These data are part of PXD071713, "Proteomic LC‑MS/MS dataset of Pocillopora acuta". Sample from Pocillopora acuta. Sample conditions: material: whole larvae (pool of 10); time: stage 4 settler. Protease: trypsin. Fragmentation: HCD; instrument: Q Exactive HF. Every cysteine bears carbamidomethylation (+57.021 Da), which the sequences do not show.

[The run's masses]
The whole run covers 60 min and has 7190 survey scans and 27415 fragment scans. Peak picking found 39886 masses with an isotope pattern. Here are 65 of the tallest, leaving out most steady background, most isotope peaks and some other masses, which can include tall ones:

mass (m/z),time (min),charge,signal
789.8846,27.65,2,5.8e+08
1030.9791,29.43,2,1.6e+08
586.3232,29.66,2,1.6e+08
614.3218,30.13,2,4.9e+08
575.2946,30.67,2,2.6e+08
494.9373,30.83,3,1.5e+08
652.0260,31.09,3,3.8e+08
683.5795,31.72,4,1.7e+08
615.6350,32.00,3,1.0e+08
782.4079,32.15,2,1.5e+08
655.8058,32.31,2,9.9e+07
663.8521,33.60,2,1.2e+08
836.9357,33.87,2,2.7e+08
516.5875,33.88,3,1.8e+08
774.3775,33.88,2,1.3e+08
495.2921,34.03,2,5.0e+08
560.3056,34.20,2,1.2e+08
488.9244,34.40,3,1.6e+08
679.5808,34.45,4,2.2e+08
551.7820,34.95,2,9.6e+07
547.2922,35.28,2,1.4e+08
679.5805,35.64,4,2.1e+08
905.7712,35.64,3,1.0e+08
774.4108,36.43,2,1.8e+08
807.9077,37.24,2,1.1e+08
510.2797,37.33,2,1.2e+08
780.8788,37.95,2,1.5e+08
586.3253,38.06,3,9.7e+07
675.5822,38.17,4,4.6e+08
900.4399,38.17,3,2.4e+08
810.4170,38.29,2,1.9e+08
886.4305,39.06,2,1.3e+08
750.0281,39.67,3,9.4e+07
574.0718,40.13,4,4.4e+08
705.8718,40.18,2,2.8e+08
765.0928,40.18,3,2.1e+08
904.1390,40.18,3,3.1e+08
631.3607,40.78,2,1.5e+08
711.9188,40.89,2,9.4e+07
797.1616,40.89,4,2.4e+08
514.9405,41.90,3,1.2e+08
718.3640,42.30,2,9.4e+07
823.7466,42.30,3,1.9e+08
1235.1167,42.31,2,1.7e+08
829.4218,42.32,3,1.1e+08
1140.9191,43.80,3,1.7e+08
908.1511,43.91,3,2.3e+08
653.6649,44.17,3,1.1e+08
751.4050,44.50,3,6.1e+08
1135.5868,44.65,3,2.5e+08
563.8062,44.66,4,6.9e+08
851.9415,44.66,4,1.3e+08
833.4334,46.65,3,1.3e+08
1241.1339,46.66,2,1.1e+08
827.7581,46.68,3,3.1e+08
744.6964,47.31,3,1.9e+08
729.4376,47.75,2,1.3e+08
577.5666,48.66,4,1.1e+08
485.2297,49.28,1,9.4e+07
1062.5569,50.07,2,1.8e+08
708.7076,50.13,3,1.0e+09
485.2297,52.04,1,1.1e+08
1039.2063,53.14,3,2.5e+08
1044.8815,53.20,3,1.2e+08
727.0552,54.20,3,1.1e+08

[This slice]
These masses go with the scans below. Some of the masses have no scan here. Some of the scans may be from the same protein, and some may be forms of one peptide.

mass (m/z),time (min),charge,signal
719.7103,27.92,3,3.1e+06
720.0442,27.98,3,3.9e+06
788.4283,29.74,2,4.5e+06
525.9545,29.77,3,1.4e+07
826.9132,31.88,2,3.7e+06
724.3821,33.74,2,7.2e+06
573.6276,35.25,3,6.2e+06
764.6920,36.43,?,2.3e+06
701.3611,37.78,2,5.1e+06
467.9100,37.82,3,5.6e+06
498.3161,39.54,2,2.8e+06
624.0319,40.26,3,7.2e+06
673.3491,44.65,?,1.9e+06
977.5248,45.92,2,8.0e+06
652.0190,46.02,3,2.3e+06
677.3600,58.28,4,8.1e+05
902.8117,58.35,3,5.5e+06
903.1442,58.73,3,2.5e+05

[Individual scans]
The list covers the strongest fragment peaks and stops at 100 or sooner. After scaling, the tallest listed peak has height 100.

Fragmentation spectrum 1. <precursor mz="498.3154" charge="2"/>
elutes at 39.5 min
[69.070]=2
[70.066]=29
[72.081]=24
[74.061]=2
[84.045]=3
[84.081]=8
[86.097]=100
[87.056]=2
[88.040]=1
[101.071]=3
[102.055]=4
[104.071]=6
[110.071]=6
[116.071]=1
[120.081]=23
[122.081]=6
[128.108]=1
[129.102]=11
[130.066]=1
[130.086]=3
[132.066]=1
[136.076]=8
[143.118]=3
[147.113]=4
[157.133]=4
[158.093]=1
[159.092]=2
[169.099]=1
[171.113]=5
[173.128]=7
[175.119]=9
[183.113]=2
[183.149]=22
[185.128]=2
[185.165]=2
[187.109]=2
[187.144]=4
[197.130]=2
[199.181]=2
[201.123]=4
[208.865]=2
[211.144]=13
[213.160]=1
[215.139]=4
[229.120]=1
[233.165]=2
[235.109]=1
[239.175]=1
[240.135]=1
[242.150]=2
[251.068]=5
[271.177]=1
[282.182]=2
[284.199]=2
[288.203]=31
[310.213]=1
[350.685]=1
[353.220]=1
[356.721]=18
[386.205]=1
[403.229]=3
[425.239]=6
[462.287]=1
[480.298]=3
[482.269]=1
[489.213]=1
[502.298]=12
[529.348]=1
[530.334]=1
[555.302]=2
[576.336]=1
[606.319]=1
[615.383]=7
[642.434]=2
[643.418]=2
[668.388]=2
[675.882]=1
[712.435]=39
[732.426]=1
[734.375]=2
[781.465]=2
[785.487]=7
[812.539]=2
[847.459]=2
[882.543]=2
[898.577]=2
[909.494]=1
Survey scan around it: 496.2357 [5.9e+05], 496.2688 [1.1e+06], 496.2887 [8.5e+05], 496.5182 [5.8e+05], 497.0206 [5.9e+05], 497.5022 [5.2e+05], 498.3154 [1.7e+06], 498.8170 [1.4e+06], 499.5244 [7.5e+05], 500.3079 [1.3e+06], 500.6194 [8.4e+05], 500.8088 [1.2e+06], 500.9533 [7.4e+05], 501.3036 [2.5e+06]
Labelled peaks:
175.12  y1 +R
288.20  y2 +I
403.23  y3 +D
502.30  y4 +V
615.38  y5 +I
712.44  y6 +P
356.72  y6²⁺
882.54  y8 +GI
171.11  b2 +LG
284.20  b3 +I
158.09  y1-NH3
271.18  y2-NH3
386.21  y3-NH3
143.12  a2
183.15  internal-IP-CO
185.17  internal-IV-CO
201.12  internal-DI-CO
211.14  internal-IP
213.16  internal-IV
229.12  internal-DI
310.21  internal-PIV
425.24  internal-PIVD
70.07  immonium P
72.08  immonium V
86.10  immonium L/I
88.04  immonium D
Proposed sequence: LGIPIVDIR
P(correct): 0.99
Protein: Glutamate carboxypeptidase II (PMEA_00034805, A0AAU9WAC8, Pocillopora meandrina)

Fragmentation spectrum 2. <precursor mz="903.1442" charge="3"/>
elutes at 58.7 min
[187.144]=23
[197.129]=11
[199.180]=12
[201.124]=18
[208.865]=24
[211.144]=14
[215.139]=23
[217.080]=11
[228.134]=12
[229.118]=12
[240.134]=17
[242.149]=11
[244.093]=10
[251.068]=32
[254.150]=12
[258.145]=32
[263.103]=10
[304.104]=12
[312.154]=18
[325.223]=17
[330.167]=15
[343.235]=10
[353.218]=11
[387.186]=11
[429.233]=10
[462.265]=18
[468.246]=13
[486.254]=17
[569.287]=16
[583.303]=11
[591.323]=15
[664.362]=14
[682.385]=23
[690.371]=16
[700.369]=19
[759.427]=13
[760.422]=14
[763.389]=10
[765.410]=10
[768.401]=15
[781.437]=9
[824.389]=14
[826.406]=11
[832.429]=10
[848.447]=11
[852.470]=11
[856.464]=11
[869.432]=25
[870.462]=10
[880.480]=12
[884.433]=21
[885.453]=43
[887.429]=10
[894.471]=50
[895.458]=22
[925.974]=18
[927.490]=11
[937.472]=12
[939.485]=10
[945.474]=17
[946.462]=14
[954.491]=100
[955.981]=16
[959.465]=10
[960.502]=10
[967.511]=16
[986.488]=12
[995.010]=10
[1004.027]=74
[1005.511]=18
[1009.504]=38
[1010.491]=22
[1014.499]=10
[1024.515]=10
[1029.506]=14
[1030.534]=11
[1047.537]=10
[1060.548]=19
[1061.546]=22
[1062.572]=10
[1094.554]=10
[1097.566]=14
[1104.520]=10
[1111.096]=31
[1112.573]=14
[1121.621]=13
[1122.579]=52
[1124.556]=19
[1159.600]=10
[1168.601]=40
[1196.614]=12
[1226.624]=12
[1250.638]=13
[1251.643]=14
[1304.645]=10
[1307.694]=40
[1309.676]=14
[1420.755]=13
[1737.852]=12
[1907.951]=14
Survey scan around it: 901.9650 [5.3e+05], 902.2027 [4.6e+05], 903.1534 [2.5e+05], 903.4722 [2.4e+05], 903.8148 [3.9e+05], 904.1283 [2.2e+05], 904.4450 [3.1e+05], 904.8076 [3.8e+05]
Labelled peaks:
462.27  y4
690.37  y6 +VE
894.47  y8 +GF
1009.50  y9 +D
1122.58  y10 +L
1307.69  y12 +GK
1420.76  y13 +L
768.40  y14²⁺ +D
1737.85  y16 +SD
869.43  y16²⁺
925.97  y17²⁺ +L
1907.95  y18 +G
954.49  y18²⁺
1004.03  y19²⁺ +V
1060.55  y20²⁺ +L
1111.10  y21²⁺ +T
1168.60  y22²⁺ +D
258.15  b3 +VGT
486.25  b5 +LD
856.46  b9
945.47  y18-H2O²⁺
995.01  y19-H2O²⁺
1159.60  y22-H2O²⁺
240.13  b3-H2O
353.22  b4-H2O
468.25  b5-H2O
569.29  b6-H2O
682.39  b7-H2O
781.44  b8-H2O
187.14  internal-TL-CO
197.13  internal-TL-H2O
201.12  internal-LS
215.14  internal-TL
217.08  internal-DT
229.12  internal-LD
312.15  internal-TLD-H2O
330.17  internal-TLD
387.19  internal-GTLD
429.23  internal-DTLV
Proposed sequence: VGTLDTLVGLSDDLGKLDGFVESVTR with an M+1 precursor
P(correct): 0.99
Protein: V-type proton ATPase subunit C (PMEA_00007338, A0AAU9WM74, Pocillopora meandrina)

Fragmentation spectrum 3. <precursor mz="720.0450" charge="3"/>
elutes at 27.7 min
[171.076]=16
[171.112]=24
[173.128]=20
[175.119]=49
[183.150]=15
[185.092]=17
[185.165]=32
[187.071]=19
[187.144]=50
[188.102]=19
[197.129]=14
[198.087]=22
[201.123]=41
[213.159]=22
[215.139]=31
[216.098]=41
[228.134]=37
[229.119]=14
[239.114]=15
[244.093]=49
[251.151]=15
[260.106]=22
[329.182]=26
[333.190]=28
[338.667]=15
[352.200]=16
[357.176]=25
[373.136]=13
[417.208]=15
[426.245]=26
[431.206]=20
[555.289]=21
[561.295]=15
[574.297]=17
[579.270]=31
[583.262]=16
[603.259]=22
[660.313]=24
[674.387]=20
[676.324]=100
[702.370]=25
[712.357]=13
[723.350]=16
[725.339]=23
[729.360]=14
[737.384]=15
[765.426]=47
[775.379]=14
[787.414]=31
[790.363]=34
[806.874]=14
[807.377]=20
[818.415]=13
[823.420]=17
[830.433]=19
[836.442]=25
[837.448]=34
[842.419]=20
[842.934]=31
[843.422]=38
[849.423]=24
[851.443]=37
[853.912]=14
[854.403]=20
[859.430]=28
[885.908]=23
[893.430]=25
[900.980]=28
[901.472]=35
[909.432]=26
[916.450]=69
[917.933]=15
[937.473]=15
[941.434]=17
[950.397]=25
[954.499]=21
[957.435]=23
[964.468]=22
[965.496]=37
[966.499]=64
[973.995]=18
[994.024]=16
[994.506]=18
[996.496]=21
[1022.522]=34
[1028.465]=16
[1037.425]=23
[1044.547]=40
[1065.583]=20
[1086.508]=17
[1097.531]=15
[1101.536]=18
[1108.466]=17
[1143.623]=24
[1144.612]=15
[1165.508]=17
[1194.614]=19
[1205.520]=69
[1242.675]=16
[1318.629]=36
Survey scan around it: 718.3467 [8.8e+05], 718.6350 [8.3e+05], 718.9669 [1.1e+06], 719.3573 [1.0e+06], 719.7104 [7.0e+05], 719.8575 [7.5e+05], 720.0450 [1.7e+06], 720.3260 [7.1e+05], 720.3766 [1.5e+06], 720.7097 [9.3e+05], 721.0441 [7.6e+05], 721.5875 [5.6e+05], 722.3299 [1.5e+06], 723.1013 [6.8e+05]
Labelled peaks:
333.19  y2 +WK
859.43  y8
916.45  y9 +G
1044.55  y10 +K
1143.62  y11 +V
1242.68  y12 +V
787.41  y15²⁺ +TTE
851.44  y16²⁺ +Q
900.98  y17²⁺ +V
965.50  y18²⁺ +E
1022.52  y20²⁺ +GG
171.11  b2 +LG
228.13  b3 +G
357.18  b4 +E
842.93  y16-NH3²⁺
996.50  b10-H2O
329.18  a4
244.09  internal-GGE
Proposed sequence: LGGEVQTTEVVKGPEGSGVWK with an M+1 precursor
P(correct): 0.99
Protein: Sialate O-acetylesterase domain-containing protein (pdam_00002513, A0A3M6TS62, Pocillopora damicornis)

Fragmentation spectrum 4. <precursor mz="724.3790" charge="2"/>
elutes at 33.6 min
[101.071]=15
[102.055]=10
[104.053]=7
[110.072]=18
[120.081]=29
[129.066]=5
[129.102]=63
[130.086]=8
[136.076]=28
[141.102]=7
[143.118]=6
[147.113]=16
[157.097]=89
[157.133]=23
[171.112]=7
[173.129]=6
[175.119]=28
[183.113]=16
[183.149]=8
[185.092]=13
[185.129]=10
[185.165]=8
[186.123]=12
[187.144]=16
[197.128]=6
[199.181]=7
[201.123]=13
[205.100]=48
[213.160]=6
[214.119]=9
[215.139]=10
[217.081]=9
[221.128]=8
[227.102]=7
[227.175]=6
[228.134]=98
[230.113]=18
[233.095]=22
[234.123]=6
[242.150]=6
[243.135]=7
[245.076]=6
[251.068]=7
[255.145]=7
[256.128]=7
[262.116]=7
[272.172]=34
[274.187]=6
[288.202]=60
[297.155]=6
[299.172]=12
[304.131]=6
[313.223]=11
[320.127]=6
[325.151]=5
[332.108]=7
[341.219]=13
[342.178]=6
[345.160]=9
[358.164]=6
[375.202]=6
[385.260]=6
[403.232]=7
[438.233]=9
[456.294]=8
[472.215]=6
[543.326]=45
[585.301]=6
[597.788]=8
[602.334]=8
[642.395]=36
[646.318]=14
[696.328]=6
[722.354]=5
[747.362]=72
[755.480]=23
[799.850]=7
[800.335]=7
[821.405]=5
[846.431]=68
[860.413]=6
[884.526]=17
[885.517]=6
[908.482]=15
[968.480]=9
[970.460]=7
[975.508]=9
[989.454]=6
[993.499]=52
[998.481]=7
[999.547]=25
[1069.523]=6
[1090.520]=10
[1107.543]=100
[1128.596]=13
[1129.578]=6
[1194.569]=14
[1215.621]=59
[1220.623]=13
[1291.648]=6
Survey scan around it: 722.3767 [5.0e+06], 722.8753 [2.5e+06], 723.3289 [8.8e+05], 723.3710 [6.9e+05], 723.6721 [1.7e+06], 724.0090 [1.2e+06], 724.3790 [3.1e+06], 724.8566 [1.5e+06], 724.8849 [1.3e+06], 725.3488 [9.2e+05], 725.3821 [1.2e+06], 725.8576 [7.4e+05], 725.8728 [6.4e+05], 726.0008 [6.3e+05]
Labelled peaks:
175.12  y1 +R
288.20  y2 +I
403.23  y3 +D
646.32  y5 +NE
747.36  y6 +T
846.43  y7 +V
993.50  y8 +F
1107.54  y9 +N
1220.62  y10 +I
157.10  b2 +GV
228.13  b3 +A
341.22  b4 +I
602.33  b6 +NF
1090.52  y9-NH3
438.23  b5-NH3
585.30  b6-NH3
129.10  a2
313.22  a4
143.12  internal-VA-CO
157.13  internal-AI-CO
171.11  internal-VA
173.13  internal-VT-CO
183.11  internal-VT-H2O
185.13  internal-AI
201.12  internal-VT
217.08  internal-ED-CO
234.12  internal-NF-CO
245.08  internal-ED
262.12  internal-NF
299.17  internal-AIN
375.20  internal-INF
102.06  immonium E
120.08  immonium F
Proposed sequence: GVAINFVTNEDIR
P(correct): 0.99
Protein: RNA helicase (pdam_00023652, A0A3M6TQ04, Pocillopora damicornis)

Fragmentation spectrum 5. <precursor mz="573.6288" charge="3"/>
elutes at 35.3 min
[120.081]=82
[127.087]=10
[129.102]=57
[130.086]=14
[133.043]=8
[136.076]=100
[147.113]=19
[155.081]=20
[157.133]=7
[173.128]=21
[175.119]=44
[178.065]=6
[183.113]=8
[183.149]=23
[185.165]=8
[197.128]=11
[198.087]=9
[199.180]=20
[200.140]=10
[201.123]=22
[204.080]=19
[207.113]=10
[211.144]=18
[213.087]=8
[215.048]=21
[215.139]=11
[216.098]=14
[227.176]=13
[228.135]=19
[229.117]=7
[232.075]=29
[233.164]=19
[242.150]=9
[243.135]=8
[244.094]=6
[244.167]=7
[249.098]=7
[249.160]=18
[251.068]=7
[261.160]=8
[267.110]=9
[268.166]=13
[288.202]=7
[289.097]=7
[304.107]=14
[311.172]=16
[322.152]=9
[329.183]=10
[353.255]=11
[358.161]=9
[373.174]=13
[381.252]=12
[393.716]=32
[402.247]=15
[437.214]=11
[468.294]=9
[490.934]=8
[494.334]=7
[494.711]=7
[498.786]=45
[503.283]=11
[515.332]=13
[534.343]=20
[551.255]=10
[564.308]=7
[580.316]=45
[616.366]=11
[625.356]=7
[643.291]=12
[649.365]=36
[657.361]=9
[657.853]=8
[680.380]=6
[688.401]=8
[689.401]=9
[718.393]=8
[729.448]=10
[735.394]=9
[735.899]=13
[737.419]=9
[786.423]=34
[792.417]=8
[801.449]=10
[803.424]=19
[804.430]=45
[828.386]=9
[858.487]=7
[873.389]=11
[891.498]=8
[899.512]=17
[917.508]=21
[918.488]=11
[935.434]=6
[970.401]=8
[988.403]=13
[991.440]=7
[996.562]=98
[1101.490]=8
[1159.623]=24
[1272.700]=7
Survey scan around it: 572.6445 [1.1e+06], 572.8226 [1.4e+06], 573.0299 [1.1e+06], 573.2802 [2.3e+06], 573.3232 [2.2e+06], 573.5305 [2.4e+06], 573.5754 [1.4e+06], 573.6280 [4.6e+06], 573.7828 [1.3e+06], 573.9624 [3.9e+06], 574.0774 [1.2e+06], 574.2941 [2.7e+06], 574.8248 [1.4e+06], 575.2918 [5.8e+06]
Labelled peaks:
175.12  y1 +R
288.20  y2 +I
534.34  y4 +VF
649.37  y5 +D
786.42  y6 +H
393.72  y6²⁺
899.51  y7 +L
996.56  y8 +P
498.79  y8²⁺
1159.62  y9 +Y
580.32  y9²⁺
1272.70  y10 +I
680.38  y11²⁺ +S
232.08  b2 +AC
735.39  y12-H2O²⁺
735.90  y12-NH3²⁺
204.08  a2
173.13  internal-SI-CO
183.11  internal-SI-H2O
183.15  internal-PL-CO
198.09  internal-QS-H2O
201.12  internal-SI
211.14  internal-PL
216.10  internal-QS
233.16  internal-FI-CO
261.16  internal-FI
289.10  internal-CQ
311.17  internal-QSI-H2O
329.18  internal-QSI
120.08  immonium F
133.04  immonium C(cam)
136.08  immonium Y
Proposed sequence: ACQSIYPLHDVFIR
P(correct): 0.99
Protein: Small ribosomal subunit protein eS1 (pdam_00008711, A0A3M6TFZ6, Pocillopora damicornis)

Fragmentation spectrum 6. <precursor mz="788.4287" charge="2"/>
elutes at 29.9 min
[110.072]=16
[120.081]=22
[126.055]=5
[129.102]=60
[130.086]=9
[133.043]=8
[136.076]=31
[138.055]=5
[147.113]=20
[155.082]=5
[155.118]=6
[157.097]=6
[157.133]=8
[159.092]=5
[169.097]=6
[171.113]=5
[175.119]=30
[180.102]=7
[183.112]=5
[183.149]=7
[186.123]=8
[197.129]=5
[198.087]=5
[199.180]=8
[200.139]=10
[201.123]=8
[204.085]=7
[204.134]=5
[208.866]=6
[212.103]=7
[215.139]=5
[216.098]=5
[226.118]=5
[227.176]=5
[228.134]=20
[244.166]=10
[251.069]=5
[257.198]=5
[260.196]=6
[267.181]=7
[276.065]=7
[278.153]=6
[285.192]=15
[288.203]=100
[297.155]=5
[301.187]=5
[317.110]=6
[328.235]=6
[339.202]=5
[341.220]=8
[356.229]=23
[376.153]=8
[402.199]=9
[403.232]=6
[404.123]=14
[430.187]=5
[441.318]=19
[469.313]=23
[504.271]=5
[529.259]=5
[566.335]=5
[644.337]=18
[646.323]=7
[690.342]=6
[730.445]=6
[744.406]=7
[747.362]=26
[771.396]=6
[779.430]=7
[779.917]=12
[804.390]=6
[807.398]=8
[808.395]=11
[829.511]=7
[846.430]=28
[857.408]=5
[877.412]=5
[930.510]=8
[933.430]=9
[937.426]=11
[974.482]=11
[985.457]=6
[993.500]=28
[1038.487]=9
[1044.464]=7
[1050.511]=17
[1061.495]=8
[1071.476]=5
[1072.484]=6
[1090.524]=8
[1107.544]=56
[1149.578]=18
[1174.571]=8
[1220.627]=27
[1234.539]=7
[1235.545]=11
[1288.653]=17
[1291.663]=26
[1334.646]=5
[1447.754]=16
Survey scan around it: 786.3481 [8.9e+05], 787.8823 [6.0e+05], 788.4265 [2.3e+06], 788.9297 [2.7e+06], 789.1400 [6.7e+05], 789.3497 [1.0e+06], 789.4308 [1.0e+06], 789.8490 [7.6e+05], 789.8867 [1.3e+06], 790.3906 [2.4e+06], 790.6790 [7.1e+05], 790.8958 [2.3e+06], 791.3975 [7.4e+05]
Against scan 4, the neutral mass is about 128.10 Da heavier. Recurring here: scan 4's y1, y2, y3, y6, y7, y8, y9 and y10. Moved by the same mass: that scan's b2 to 285.19 (b3 here), b3 to 356.23 (b4 here), b4 to 469.31 (b5 here).
Labelled peaks:
175.12  y1 +R
288.20  y2 +I
403.23  y3 +D
747.36  y6 +TNE
846.43  y7 +V
993.50  y8 +F
1107.54  y9 +N
1220.63  y10 +I
1291.66  y11 +A
1447.75  y13 +GV
186.12  b2 +KG
285.19  b3 +V
356.23  b4 +A
469.31  b5 +I
1288.65  b12
1090.52  y9-NH3
169.10  b2-NH3
267.18  b3-H2O
339.20  b4-NH3
566.34  b6-NH3
257.20  a3
328.24  a4
441.32  a5
779.43  precursor-H2O²⁺
779.92  precursor-NH3²⁺
129.10  internal-GV-CO
157.10  internal-GV
171.11  internal-VA
183.11  internal-VT-H2O
198.09  internal-TN-H2O
200.14  internal-IN-CO
201.12  internal-VT
216.10  internal-TN
228.13  internal-IN
341.22  internal-GVAI
120.08  immonium F
Proposed sequence: KGVAINFVTNEDIR
P(correct): 0.99
Protein: RNA helicase (pdam_00023652, A0A3M6TQ04, Pocillopora damicornis)
Likely also present: CDQLQENWDELK [z=2] - y1 147.11, y2 260.20, b2 276.07, b3 404.12, y5 690.34, y6 804.39, y7 933.43, y8 1061.50, y9 1174.57

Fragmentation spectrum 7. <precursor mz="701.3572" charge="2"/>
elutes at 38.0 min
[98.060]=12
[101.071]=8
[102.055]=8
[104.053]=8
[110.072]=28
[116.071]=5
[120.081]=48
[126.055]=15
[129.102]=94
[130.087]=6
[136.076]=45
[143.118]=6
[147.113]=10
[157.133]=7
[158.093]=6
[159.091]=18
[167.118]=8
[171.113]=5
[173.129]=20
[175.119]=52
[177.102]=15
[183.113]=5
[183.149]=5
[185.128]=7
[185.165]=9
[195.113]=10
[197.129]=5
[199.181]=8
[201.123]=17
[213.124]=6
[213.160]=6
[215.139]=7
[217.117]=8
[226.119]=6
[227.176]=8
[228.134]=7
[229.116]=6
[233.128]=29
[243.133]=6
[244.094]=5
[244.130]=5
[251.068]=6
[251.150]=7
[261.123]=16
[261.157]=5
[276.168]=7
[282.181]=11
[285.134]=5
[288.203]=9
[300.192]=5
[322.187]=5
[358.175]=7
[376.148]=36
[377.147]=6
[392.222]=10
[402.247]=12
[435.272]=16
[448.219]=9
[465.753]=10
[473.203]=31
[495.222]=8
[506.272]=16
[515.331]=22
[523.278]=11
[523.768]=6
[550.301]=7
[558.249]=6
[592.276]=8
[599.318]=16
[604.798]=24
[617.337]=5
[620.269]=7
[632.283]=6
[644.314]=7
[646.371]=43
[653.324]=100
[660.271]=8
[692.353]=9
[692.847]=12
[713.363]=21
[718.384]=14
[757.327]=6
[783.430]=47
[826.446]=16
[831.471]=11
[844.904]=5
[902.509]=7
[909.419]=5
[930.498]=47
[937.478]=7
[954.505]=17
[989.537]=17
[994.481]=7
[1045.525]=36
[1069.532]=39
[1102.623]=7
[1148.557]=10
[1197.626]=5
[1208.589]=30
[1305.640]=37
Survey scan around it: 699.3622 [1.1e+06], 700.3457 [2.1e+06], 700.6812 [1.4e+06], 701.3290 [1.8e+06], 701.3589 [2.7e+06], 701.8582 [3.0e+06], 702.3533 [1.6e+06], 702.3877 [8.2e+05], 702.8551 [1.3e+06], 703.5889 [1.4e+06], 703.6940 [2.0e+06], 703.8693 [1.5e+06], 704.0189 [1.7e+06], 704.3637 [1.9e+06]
Labelled peaks:
175.12  y1 +R
322.19  y2 +F
435.27  y3 +I
550.30  y4 +D
713.36  y5 +Y
826.45  y6 +I
954.51  y7 +Q
1069.53  y8 +D
1197.63  y9 +K
599.32  y9²⁺
448.22  b4
158.09  y1-NH3
937.48  y7-NH3
177.10  a2
692.35  precursor-H2O²⁺
692.85  precursor-NH3²⁺
101.07  immonium Q
120.08  immonium F
136.08  immonium Y
Proposed sequence: GFKDQIYDIFR
P(correct): 0.90
Protein: RNA helicase (pdam_00023652, A0A3M6TQ04, Pocillopora damicornis)

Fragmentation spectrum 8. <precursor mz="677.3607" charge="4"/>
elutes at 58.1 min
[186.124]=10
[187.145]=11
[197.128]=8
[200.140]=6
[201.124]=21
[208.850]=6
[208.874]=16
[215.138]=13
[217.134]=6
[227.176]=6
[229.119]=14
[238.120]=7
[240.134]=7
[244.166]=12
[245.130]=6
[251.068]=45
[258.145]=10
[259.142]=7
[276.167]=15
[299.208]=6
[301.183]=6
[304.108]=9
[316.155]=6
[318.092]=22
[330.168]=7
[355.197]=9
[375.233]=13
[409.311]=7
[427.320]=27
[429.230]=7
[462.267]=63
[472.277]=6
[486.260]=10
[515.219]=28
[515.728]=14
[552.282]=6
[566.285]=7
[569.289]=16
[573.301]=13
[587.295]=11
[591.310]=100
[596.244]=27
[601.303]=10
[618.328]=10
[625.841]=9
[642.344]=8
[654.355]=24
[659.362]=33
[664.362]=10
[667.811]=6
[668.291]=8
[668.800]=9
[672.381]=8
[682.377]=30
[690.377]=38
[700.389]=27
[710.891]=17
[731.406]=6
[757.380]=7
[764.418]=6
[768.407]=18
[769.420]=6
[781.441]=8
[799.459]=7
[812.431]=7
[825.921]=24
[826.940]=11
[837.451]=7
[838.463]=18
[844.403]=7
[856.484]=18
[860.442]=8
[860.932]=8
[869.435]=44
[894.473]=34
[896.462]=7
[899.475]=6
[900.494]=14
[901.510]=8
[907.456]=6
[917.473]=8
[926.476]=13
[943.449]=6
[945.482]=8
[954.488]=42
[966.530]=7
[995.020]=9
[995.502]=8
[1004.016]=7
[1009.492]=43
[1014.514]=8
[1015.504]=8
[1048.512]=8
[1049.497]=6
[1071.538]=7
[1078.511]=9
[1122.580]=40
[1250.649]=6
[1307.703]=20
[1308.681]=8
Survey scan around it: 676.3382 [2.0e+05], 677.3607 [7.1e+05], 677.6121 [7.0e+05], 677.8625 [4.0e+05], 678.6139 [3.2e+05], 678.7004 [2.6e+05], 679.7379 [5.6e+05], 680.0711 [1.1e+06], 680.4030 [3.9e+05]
Labelled peaks:
276.17  y2 +TR
375.23  y3 +V
462.27  y4 +S
591.31  y5 +E
690.38  y6 +V
837.45  y7 +F
894.47  y8 +G
1009.49  y9 +D
1122.58  y10 +L
625.84  y11²⁺ +K
1307.70  y12 +G
654.36  y12²⁺
710.89  y13²⁺ +L
768.41  y14²⁺ +D
825.92  y15²⁺ +D
869.44  y16²⁺ +S
954.49  y18²⁺ +GL
1004.02  y19²⁺ +V
258.15  b3 +VGT
486.26  b5 +LD
587.30  b6 +T
700.39  b7 +L
799.46  b8 +V
856.48  b9 +G
259.14  y2-NH3
573.30  y5-H2O
860.44  y16-H2O²⁺
860.93  y16-NH3²⁺
917.47  y17-NH3²⁺
945.48  y18-H2O²⁺
995.02  y19-H2O²⁺
995.50  y19-NH3²⁺
240.13  b3-H2O
569.29  b6-H2O
682.38  b7-H2O
781.44  b8-H2O
838.46  b9-H2O
926.48  b19-H2O²⁺
186.12  internal-GK
187.15  internal-TL-CO
197.13  internal-TL-H2O
201.12  internal-LS
215.14  internal-TL
229.12  internal-LD
299.21  internal-LGK
318.09  internal-SDD
330.17  internal-TLD
Proposed sequence: VGTLDTLVGLSDDLGKLDGFVESVTR
P(correct): 0.99
Protein: V-type proton ATPase subunit C (PMEA_00007338, A0AAU9WM74, Pocillopora meandrina)

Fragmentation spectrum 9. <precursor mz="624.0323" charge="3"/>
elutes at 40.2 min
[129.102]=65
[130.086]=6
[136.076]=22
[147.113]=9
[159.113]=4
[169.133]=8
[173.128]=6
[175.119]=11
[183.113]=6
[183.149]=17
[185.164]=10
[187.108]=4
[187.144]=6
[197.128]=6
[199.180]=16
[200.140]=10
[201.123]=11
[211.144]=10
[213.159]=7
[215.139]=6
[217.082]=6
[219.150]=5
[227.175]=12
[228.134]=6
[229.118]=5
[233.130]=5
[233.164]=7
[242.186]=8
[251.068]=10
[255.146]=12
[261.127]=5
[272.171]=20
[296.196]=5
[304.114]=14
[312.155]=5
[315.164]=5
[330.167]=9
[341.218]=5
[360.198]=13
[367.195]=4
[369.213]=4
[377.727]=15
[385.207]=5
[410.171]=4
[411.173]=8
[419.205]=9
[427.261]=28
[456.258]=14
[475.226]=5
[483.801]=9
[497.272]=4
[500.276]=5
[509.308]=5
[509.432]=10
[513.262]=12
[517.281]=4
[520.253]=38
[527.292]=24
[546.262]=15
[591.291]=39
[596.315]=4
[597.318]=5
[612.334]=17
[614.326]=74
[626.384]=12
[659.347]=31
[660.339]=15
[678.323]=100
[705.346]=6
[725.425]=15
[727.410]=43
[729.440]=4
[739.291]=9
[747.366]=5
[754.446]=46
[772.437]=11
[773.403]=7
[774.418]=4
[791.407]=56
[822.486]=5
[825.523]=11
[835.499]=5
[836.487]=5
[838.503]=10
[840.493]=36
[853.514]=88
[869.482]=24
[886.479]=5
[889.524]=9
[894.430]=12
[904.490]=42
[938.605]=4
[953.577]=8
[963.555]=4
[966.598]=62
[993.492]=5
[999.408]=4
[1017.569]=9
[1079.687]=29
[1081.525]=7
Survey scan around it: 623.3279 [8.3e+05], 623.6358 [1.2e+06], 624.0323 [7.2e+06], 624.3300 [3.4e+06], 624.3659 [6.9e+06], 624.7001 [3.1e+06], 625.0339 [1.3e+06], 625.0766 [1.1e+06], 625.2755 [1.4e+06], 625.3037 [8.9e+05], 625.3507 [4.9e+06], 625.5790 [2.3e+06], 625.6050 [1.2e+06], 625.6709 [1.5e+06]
Labelled peaks:
175.12  y1 +R
272.17  y2 +P
419.21  y3 +M(+15.99)
520.25  y4 +T
591.29  y5 +A
678.32  y6 +S
791.41  y7 +L
904.49  y8 +L
1017.57  y9 +I
242.19  b2 +KL
626.38  b6
754.45  b7 +Q
377.73  b7²⁺
853.51  b8 +V
427.26  b8²⁺
966.60  b9 +I
483.80  b9²⁺
1079.69  b10 +L
255.15  y2-NH3
456.26  y4-CH4SO
527.29  y5-CH4SO
614.33  y6-CH4SO
727.41  y7-CH4SO
773.40  y7-H2O
840.49  y8-CH4SO
886.48  y8-H2O
953.58  y9-CH4SO
509.31  b5-H2O
369.21  b7-NH3²⁺
835.50  b8-H2O
836.49  b8-NH3
825.52  a8
938.61  a9
159.11  internal-SV-CO
173.13  internal-LS-CO
183.11  internal-LS-H2O
183.15  internal-LP-CO
185.16  internal-VI-CO
187.11  internal-SV
199.18  internal-IL-CO
200.14  internal-VQ-CO
201.12  internal-LS
211.14  internal-LP
213.16  internal-VI
227.18  internal-IL
228.13  internal-VQ
315.16  internal-SVQ
341.22  internal-QVI
385.21  internal-PTSV
612.33  internal-PTSVQV
Proposed sequence: KLPTSVQVILLSATM(+15.99)PR
P(correct): 0.99
Protein: RNA helicase (pdam_00023652, A0A3M6TQ04, Pocillopora damicornis)
Likely also present: TDLM(+15.99)DFPYPIIADQGR [z=3] - b2 217.08, b3 330.17, y3 360.20, y4 475.23, y5 546.26, y6 659.35, b6 739.29, y8 869.48, b8 999.41

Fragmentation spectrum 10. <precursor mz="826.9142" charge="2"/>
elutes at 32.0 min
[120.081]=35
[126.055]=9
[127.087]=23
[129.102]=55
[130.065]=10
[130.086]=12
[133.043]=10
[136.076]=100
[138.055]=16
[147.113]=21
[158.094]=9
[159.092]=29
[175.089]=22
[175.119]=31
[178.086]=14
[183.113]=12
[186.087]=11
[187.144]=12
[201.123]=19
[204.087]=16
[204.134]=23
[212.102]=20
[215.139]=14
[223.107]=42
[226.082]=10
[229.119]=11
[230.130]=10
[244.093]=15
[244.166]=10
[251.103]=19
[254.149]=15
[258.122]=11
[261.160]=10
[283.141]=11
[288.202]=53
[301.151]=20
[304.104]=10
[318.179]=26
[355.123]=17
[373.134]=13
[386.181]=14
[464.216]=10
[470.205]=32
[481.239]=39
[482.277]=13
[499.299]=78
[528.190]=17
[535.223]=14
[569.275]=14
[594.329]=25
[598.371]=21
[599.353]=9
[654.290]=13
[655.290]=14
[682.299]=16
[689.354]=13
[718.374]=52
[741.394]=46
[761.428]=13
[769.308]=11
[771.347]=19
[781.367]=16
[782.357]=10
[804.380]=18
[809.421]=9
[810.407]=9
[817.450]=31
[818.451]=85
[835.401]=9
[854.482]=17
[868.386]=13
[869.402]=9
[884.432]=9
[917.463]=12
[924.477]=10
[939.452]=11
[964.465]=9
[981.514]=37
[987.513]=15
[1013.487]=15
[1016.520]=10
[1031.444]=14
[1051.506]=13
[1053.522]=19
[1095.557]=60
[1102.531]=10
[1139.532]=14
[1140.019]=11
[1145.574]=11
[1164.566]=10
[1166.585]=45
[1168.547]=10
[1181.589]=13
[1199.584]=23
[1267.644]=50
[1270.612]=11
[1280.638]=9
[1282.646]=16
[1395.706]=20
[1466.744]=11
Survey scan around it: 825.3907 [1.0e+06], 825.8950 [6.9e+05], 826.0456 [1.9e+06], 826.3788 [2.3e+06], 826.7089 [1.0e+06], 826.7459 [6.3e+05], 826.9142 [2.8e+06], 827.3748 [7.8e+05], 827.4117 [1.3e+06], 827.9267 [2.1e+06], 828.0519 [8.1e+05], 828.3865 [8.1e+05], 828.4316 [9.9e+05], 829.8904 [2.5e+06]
Labelled peaks:
175.12  y1 +R
288.20  y2 +L
499.30  y4 +PN
598.37  y5 +V
761.43  y6 +Y
818.45  y7 +G
981.51  y8 +Y
1095.56  y9 +N
1166.59  y10 +A
1267.64  y11 +T
1395.71  y12 +Q
1466.74  y13 +A
258.12  b2 +WA
386.18  b3 +Q
158.09  y1-NH3
482.28  y4-NH3
689.35  y12-H2O²⁺
470.21  b4-NH3
654.29  b6-H2O
655.29  b6-NH3
230.13  a2
283.14  internal-AQT-H2O
301.15  internal-AQT
136.08  immonium Y
159.09  immonium W
Proposed sequence: WAQTANYGYVPNLR
P(correct): 0.99
Protein: Sialate O-acetylesterase domain-containing protein (pdam_00002513, A0A3M6TS62, Pocillopora damicornis)
Likely also present: YSPNGEHFVSGGADGM(+15.99)IFLYNGK [z=3] - y1 147.11, y2 204.13, b2 251.10, y3 318.18, y4 481.24, y6 741.39, y7 854.48

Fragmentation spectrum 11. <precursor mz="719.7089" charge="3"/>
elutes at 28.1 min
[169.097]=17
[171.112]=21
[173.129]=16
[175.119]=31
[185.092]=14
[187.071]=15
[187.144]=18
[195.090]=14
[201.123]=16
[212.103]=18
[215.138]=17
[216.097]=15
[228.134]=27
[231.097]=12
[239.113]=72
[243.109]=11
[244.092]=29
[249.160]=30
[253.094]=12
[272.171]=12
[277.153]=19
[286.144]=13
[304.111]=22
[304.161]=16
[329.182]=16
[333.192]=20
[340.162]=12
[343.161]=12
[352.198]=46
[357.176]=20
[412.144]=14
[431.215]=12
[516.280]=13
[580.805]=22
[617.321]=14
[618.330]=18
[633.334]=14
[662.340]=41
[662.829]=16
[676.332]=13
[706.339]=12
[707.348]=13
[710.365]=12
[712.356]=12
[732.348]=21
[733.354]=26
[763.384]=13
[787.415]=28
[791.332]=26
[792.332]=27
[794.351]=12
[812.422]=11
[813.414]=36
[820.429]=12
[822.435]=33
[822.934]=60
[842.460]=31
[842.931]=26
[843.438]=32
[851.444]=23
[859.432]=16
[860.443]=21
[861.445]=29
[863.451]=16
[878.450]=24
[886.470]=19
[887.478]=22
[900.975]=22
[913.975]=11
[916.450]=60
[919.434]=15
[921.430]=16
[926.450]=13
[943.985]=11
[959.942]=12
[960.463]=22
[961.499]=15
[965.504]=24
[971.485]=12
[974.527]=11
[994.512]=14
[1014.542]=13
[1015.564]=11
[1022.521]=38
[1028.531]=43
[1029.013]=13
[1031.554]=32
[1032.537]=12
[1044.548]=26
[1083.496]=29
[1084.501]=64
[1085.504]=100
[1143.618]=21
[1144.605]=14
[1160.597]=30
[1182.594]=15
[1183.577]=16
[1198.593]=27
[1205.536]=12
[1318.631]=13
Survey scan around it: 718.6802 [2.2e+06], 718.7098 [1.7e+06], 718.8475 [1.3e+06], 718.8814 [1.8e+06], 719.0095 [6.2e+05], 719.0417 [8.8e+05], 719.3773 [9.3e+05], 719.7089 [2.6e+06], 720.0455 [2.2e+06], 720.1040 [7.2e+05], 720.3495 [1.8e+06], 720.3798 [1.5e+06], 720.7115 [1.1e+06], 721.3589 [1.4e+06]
Labelled peaks:
333.19  y2 +WK
633.33  y6
859.43  y8 +PE
916.45  y9 +G
1044.55  y10 +K
1143.62  y11 +V
787.42  y15²⁺
851.44  y16²⁺ +Q
900.98  y17²⁺ +V
965.50  y18²⁺ +E
1022.52  y20²⁺ +GG
171.11  b2 +LG
228.13  b3 +G
357.18  b4 +E
842.93  y16-NH3²⁺
329.18  a4
843.44  y16-NH3²⁺ iso1
Proposed sequence: LGGEVQTTEVVKGPEGSGVWK
P(correct): 0.99
Protein: Sialate O-acetylesterase domain-containing protein (pdam_00002513, A0A3M6TS62, Pocillopora damicornis)

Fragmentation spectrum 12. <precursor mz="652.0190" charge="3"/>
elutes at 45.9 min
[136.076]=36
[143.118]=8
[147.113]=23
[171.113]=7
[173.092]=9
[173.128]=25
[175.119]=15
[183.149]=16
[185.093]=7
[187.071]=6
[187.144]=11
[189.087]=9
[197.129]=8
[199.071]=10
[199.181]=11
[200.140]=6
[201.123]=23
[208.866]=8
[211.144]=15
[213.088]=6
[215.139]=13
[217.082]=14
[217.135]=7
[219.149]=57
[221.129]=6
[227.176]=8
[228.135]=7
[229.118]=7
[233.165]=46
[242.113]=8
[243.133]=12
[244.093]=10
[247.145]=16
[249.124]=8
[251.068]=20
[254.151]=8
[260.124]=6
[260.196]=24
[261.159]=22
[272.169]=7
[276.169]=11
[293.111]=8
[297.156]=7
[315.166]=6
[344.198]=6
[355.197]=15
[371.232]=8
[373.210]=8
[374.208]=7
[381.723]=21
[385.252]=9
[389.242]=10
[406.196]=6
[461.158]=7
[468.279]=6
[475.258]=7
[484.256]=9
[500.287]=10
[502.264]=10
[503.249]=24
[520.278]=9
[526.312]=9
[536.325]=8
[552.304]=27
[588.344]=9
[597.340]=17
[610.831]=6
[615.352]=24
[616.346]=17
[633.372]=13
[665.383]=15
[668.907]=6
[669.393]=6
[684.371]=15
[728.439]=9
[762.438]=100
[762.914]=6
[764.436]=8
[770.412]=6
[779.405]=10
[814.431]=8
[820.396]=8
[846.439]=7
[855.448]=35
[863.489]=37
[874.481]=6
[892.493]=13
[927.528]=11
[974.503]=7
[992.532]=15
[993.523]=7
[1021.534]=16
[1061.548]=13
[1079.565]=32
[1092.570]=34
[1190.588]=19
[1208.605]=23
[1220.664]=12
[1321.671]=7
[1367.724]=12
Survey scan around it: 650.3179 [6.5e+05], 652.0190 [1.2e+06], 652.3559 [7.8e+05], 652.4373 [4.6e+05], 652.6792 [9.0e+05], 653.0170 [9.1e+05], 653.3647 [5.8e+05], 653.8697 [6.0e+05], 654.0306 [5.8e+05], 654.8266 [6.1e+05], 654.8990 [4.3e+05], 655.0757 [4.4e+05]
Labelled peaks:
147.11  y1 +K
260.20  y2 +L
389.24  y3 +E
552.30  y4 +Y
665.38  y5 +L
762.44  y6 +P
381.72  y6²⁺
863.49  y7 +T
992.53  y8 +E
1079.57  y9 +S
1208.61  y10 +E
261.16  b2 +LF
520.28  b5 +TAS
371.23  y3-H2O
373.21  y6-NH3²⁺
1061.55  y9-H2O
1190.59  y10-H2O
344.20  b3-H2O
502.26  b5-H2O
615.35  b6-H2O
728.44  b7-H2O
233.17  a2
173.09  internal-TA
173.13  internal-SL-CO
183.15  internal-PL-CO
189.09  internal-ES-CO
199.07  internal-ES-H2O
199.18  internal-LI-CO
201.12  internal-SL
211.14  internal-PL
215.14  internal-IE-CO
217.08  internal-ES
221.13  internal-FT-CO
227.18  internal-LI
242.11  internal-TAS-H2O
243.13  internal-IE
249.12  internal-FT
260.12  internal-TAS
293.11  internal-YE
374.21  internal-PLY
406.20  internal-LYE
475.26  internal-TPLY
503.25  internal-PLYE
136.08  immonium Y
Proposed sequence: LFTASLIESETPLYELK
P(correct): 0.99
Protein: Sialate O-acetylesterase domain-containing protein (pdam_00002513, A0A3M6TS62, Pocillopora damicornis)

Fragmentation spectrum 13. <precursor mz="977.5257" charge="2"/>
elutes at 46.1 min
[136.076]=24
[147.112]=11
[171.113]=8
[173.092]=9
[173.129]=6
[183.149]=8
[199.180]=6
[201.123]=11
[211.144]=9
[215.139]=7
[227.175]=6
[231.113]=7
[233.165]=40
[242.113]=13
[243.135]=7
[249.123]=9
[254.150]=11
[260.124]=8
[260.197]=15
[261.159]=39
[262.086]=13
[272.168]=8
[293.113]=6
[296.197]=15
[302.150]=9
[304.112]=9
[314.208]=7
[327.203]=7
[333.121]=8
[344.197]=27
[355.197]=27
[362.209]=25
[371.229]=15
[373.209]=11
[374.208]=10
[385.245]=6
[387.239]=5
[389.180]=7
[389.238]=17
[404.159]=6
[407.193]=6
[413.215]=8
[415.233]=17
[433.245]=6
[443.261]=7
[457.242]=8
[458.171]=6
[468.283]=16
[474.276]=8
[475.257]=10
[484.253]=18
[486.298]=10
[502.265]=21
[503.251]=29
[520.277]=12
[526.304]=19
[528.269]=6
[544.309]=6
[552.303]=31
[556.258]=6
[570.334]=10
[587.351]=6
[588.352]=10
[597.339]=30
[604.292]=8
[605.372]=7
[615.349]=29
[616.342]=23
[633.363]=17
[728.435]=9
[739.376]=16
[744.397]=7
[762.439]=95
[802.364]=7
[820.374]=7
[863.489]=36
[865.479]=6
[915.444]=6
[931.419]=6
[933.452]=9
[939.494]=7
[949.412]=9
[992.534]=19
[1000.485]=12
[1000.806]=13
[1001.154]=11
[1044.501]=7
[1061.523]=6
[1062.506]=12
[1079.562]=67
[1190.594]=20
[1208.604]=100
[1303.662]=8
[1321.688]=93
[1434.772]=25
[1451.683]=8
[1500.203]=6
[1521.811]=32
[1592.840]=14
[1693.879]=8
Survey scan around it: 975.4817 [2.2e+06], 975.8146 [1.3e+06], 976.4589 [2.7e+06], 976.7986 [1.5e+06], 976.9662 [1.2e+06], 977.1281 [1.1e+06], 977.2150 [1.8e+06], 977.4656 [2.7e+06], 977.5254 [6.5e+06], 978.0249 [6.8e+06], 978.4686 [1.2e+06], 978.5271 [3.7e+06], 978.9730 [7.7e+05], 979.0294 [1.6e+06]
The same neutral mass as scan 12, at another charge and at about the same time. Shared peaks include scan 12's y2, y3, y4, y6, y7, y8, y9 and y10.
Labelled peaks:
147.11  y1 +K
260.20  y2 +L
389.24  y3 +E
552.30  y4 +Y
762.44  y6 +PL
863.49  y7 +T
992.53  y8 +E
1079.56  y9 +S
1208.60  y10 +E
1321.69  y11 +I
1434.77  y12 +L
1521.81  y13 +S
1592.84  y14 +A
1693.88  y15 +T
261.16  b2 +LF
362.21  b3 +T
433.25  b4 +A
520.28  b5 +S
633.36  b6 +L
371.23  y3-H2O
1190.59  y10-H2O
344.20  b3-H2O
415.23  b4-H2O
502.27  b5-H2O
615.35  b6-H2O
728.44  b7-H2O
233.17  a2
173.09  internal-TA
173.13  internal-SL-CO
183.15  internal-PL-CO
199.18  internal-LI-CO
201.12  internal-SL
211.14  internal-PL
215.14  internal-IE-CO
227.18  internal-LI
231.11  internal-FT-H2O
242.11  internal-TAS-H2O
243.14  internal-IE
249.12  internal-FT
260.12  internal-TAS
293.11  internal-YE
296.20  internal-SLI-H2O
314.21  internal-SLI
373.21  internal-TASL
374.21  internal-PLY
385.25  internal-ASLI
407.19  internal-FTAS
475.26  internal-TPLY
503.25  internal-PLYE
136.08  immonium Y
Proposed sequence: LFTASLIESETPLYELK
P(correct): 0.99
Protein: Sialate O-acetylesterase domain-containing protein (pdam_00002513, A0A3M6TS62, Pocillopora damicornis)

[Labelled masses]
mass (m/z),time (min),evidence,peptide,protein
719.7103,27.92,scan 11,LGGEVQTTEVVKGPEGSGVWK,Sialate O-acetylesterase domain-containing protein (A0A3M6TS62)
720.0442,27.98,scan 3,LGGEVQTTEVVKGPEGSGVWK with an M+1 precursor,Sialate O-acetylesterase domain-containing protein (A0A3M6TS62)
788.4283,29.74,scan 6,KGVAINFVTNEDIR,RNA helicase (A0A3M6TQ04)
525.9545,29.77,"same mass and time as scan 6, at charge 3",KGVAINFVTNEDIR,RNA helicase (A0A3M6TQ04)
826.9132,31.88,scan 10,WAQTANYGYVPNLR,Sialate O-acetylesterase domain-containing protein (A0A3M6TS62)
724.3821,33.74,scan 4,GVAINFVTNEDIR,RNA helicase (A0A3M6TQ04)
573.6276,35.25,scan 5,ACQSIYPLHDVFIR,Small ribosomal subunit protein eS1 (A0A3M6TFZ6)
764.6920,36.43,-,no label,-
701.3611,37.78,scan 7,GFKDQIYDIFR,RNA helicase (A0A3M6TQ04)
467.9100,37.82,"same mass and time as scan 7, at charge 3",GFKDQIYDIFR,RNA helicase (A0A3M6TQ04)
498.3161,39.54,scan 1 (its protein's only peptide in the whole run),LGIPIVDIR,Glutamate carboxypeptidase II (A0AAU9WAC8) (rests on one peptide)
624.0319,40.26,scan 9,KLPTSVQVILLSATM(+15.99)PR,RNA helicase (A0A3M6TQ04)
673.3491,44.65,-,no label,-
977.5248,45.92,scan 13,LFTASLIESETPLYELK,Sialate O-acetylesterase domain-containing protein (A0A3M6TS62)
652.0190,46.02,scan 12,LFTASLIESETPLYELK,Sialate O-acetylesterase domain-containing protein (A0A3M6TS62)
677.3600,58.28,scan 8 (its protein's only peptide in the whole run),VGTLDTLVGLSDDLGKLDGFVESVTR,V-type proton ATPase subunit C (A0AAU9WM74) (rests on one peptide)
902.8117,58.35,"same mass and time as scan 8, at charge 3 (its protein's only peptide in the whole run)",VGTLDTLVGLSDDLGKLDGFVESVTR,V-type proton ATPase subunit C (A0AAU9WM74) (rests on one peptide)
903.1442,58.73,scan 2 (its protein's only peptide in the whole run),VGTLDTLVGLSDDLGKLDGFVESVTR with an M+1 precursor,V-type proton ATPase subunit C (A0AAU9WM74) (rests on one peptide)

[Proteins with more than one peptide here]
- Scans 3, 10, 11, 12 and 13: 3 peptides of Sialate O-acetylesterase domain-containing protein (pdam_00002513, A0A3M6TS62, Pocillopora damicornis). These scans cover residues 99-119, 190-206 and 382-395 of its 564 residues.
- Scans 4, 6, 7 and 9: 4 peptides of RNA helicase (pdam_00023652, A0A3M6TQ04, Pocillopora damicornis). These scans cover residues 203-230 and 381-394 of its 418 residues.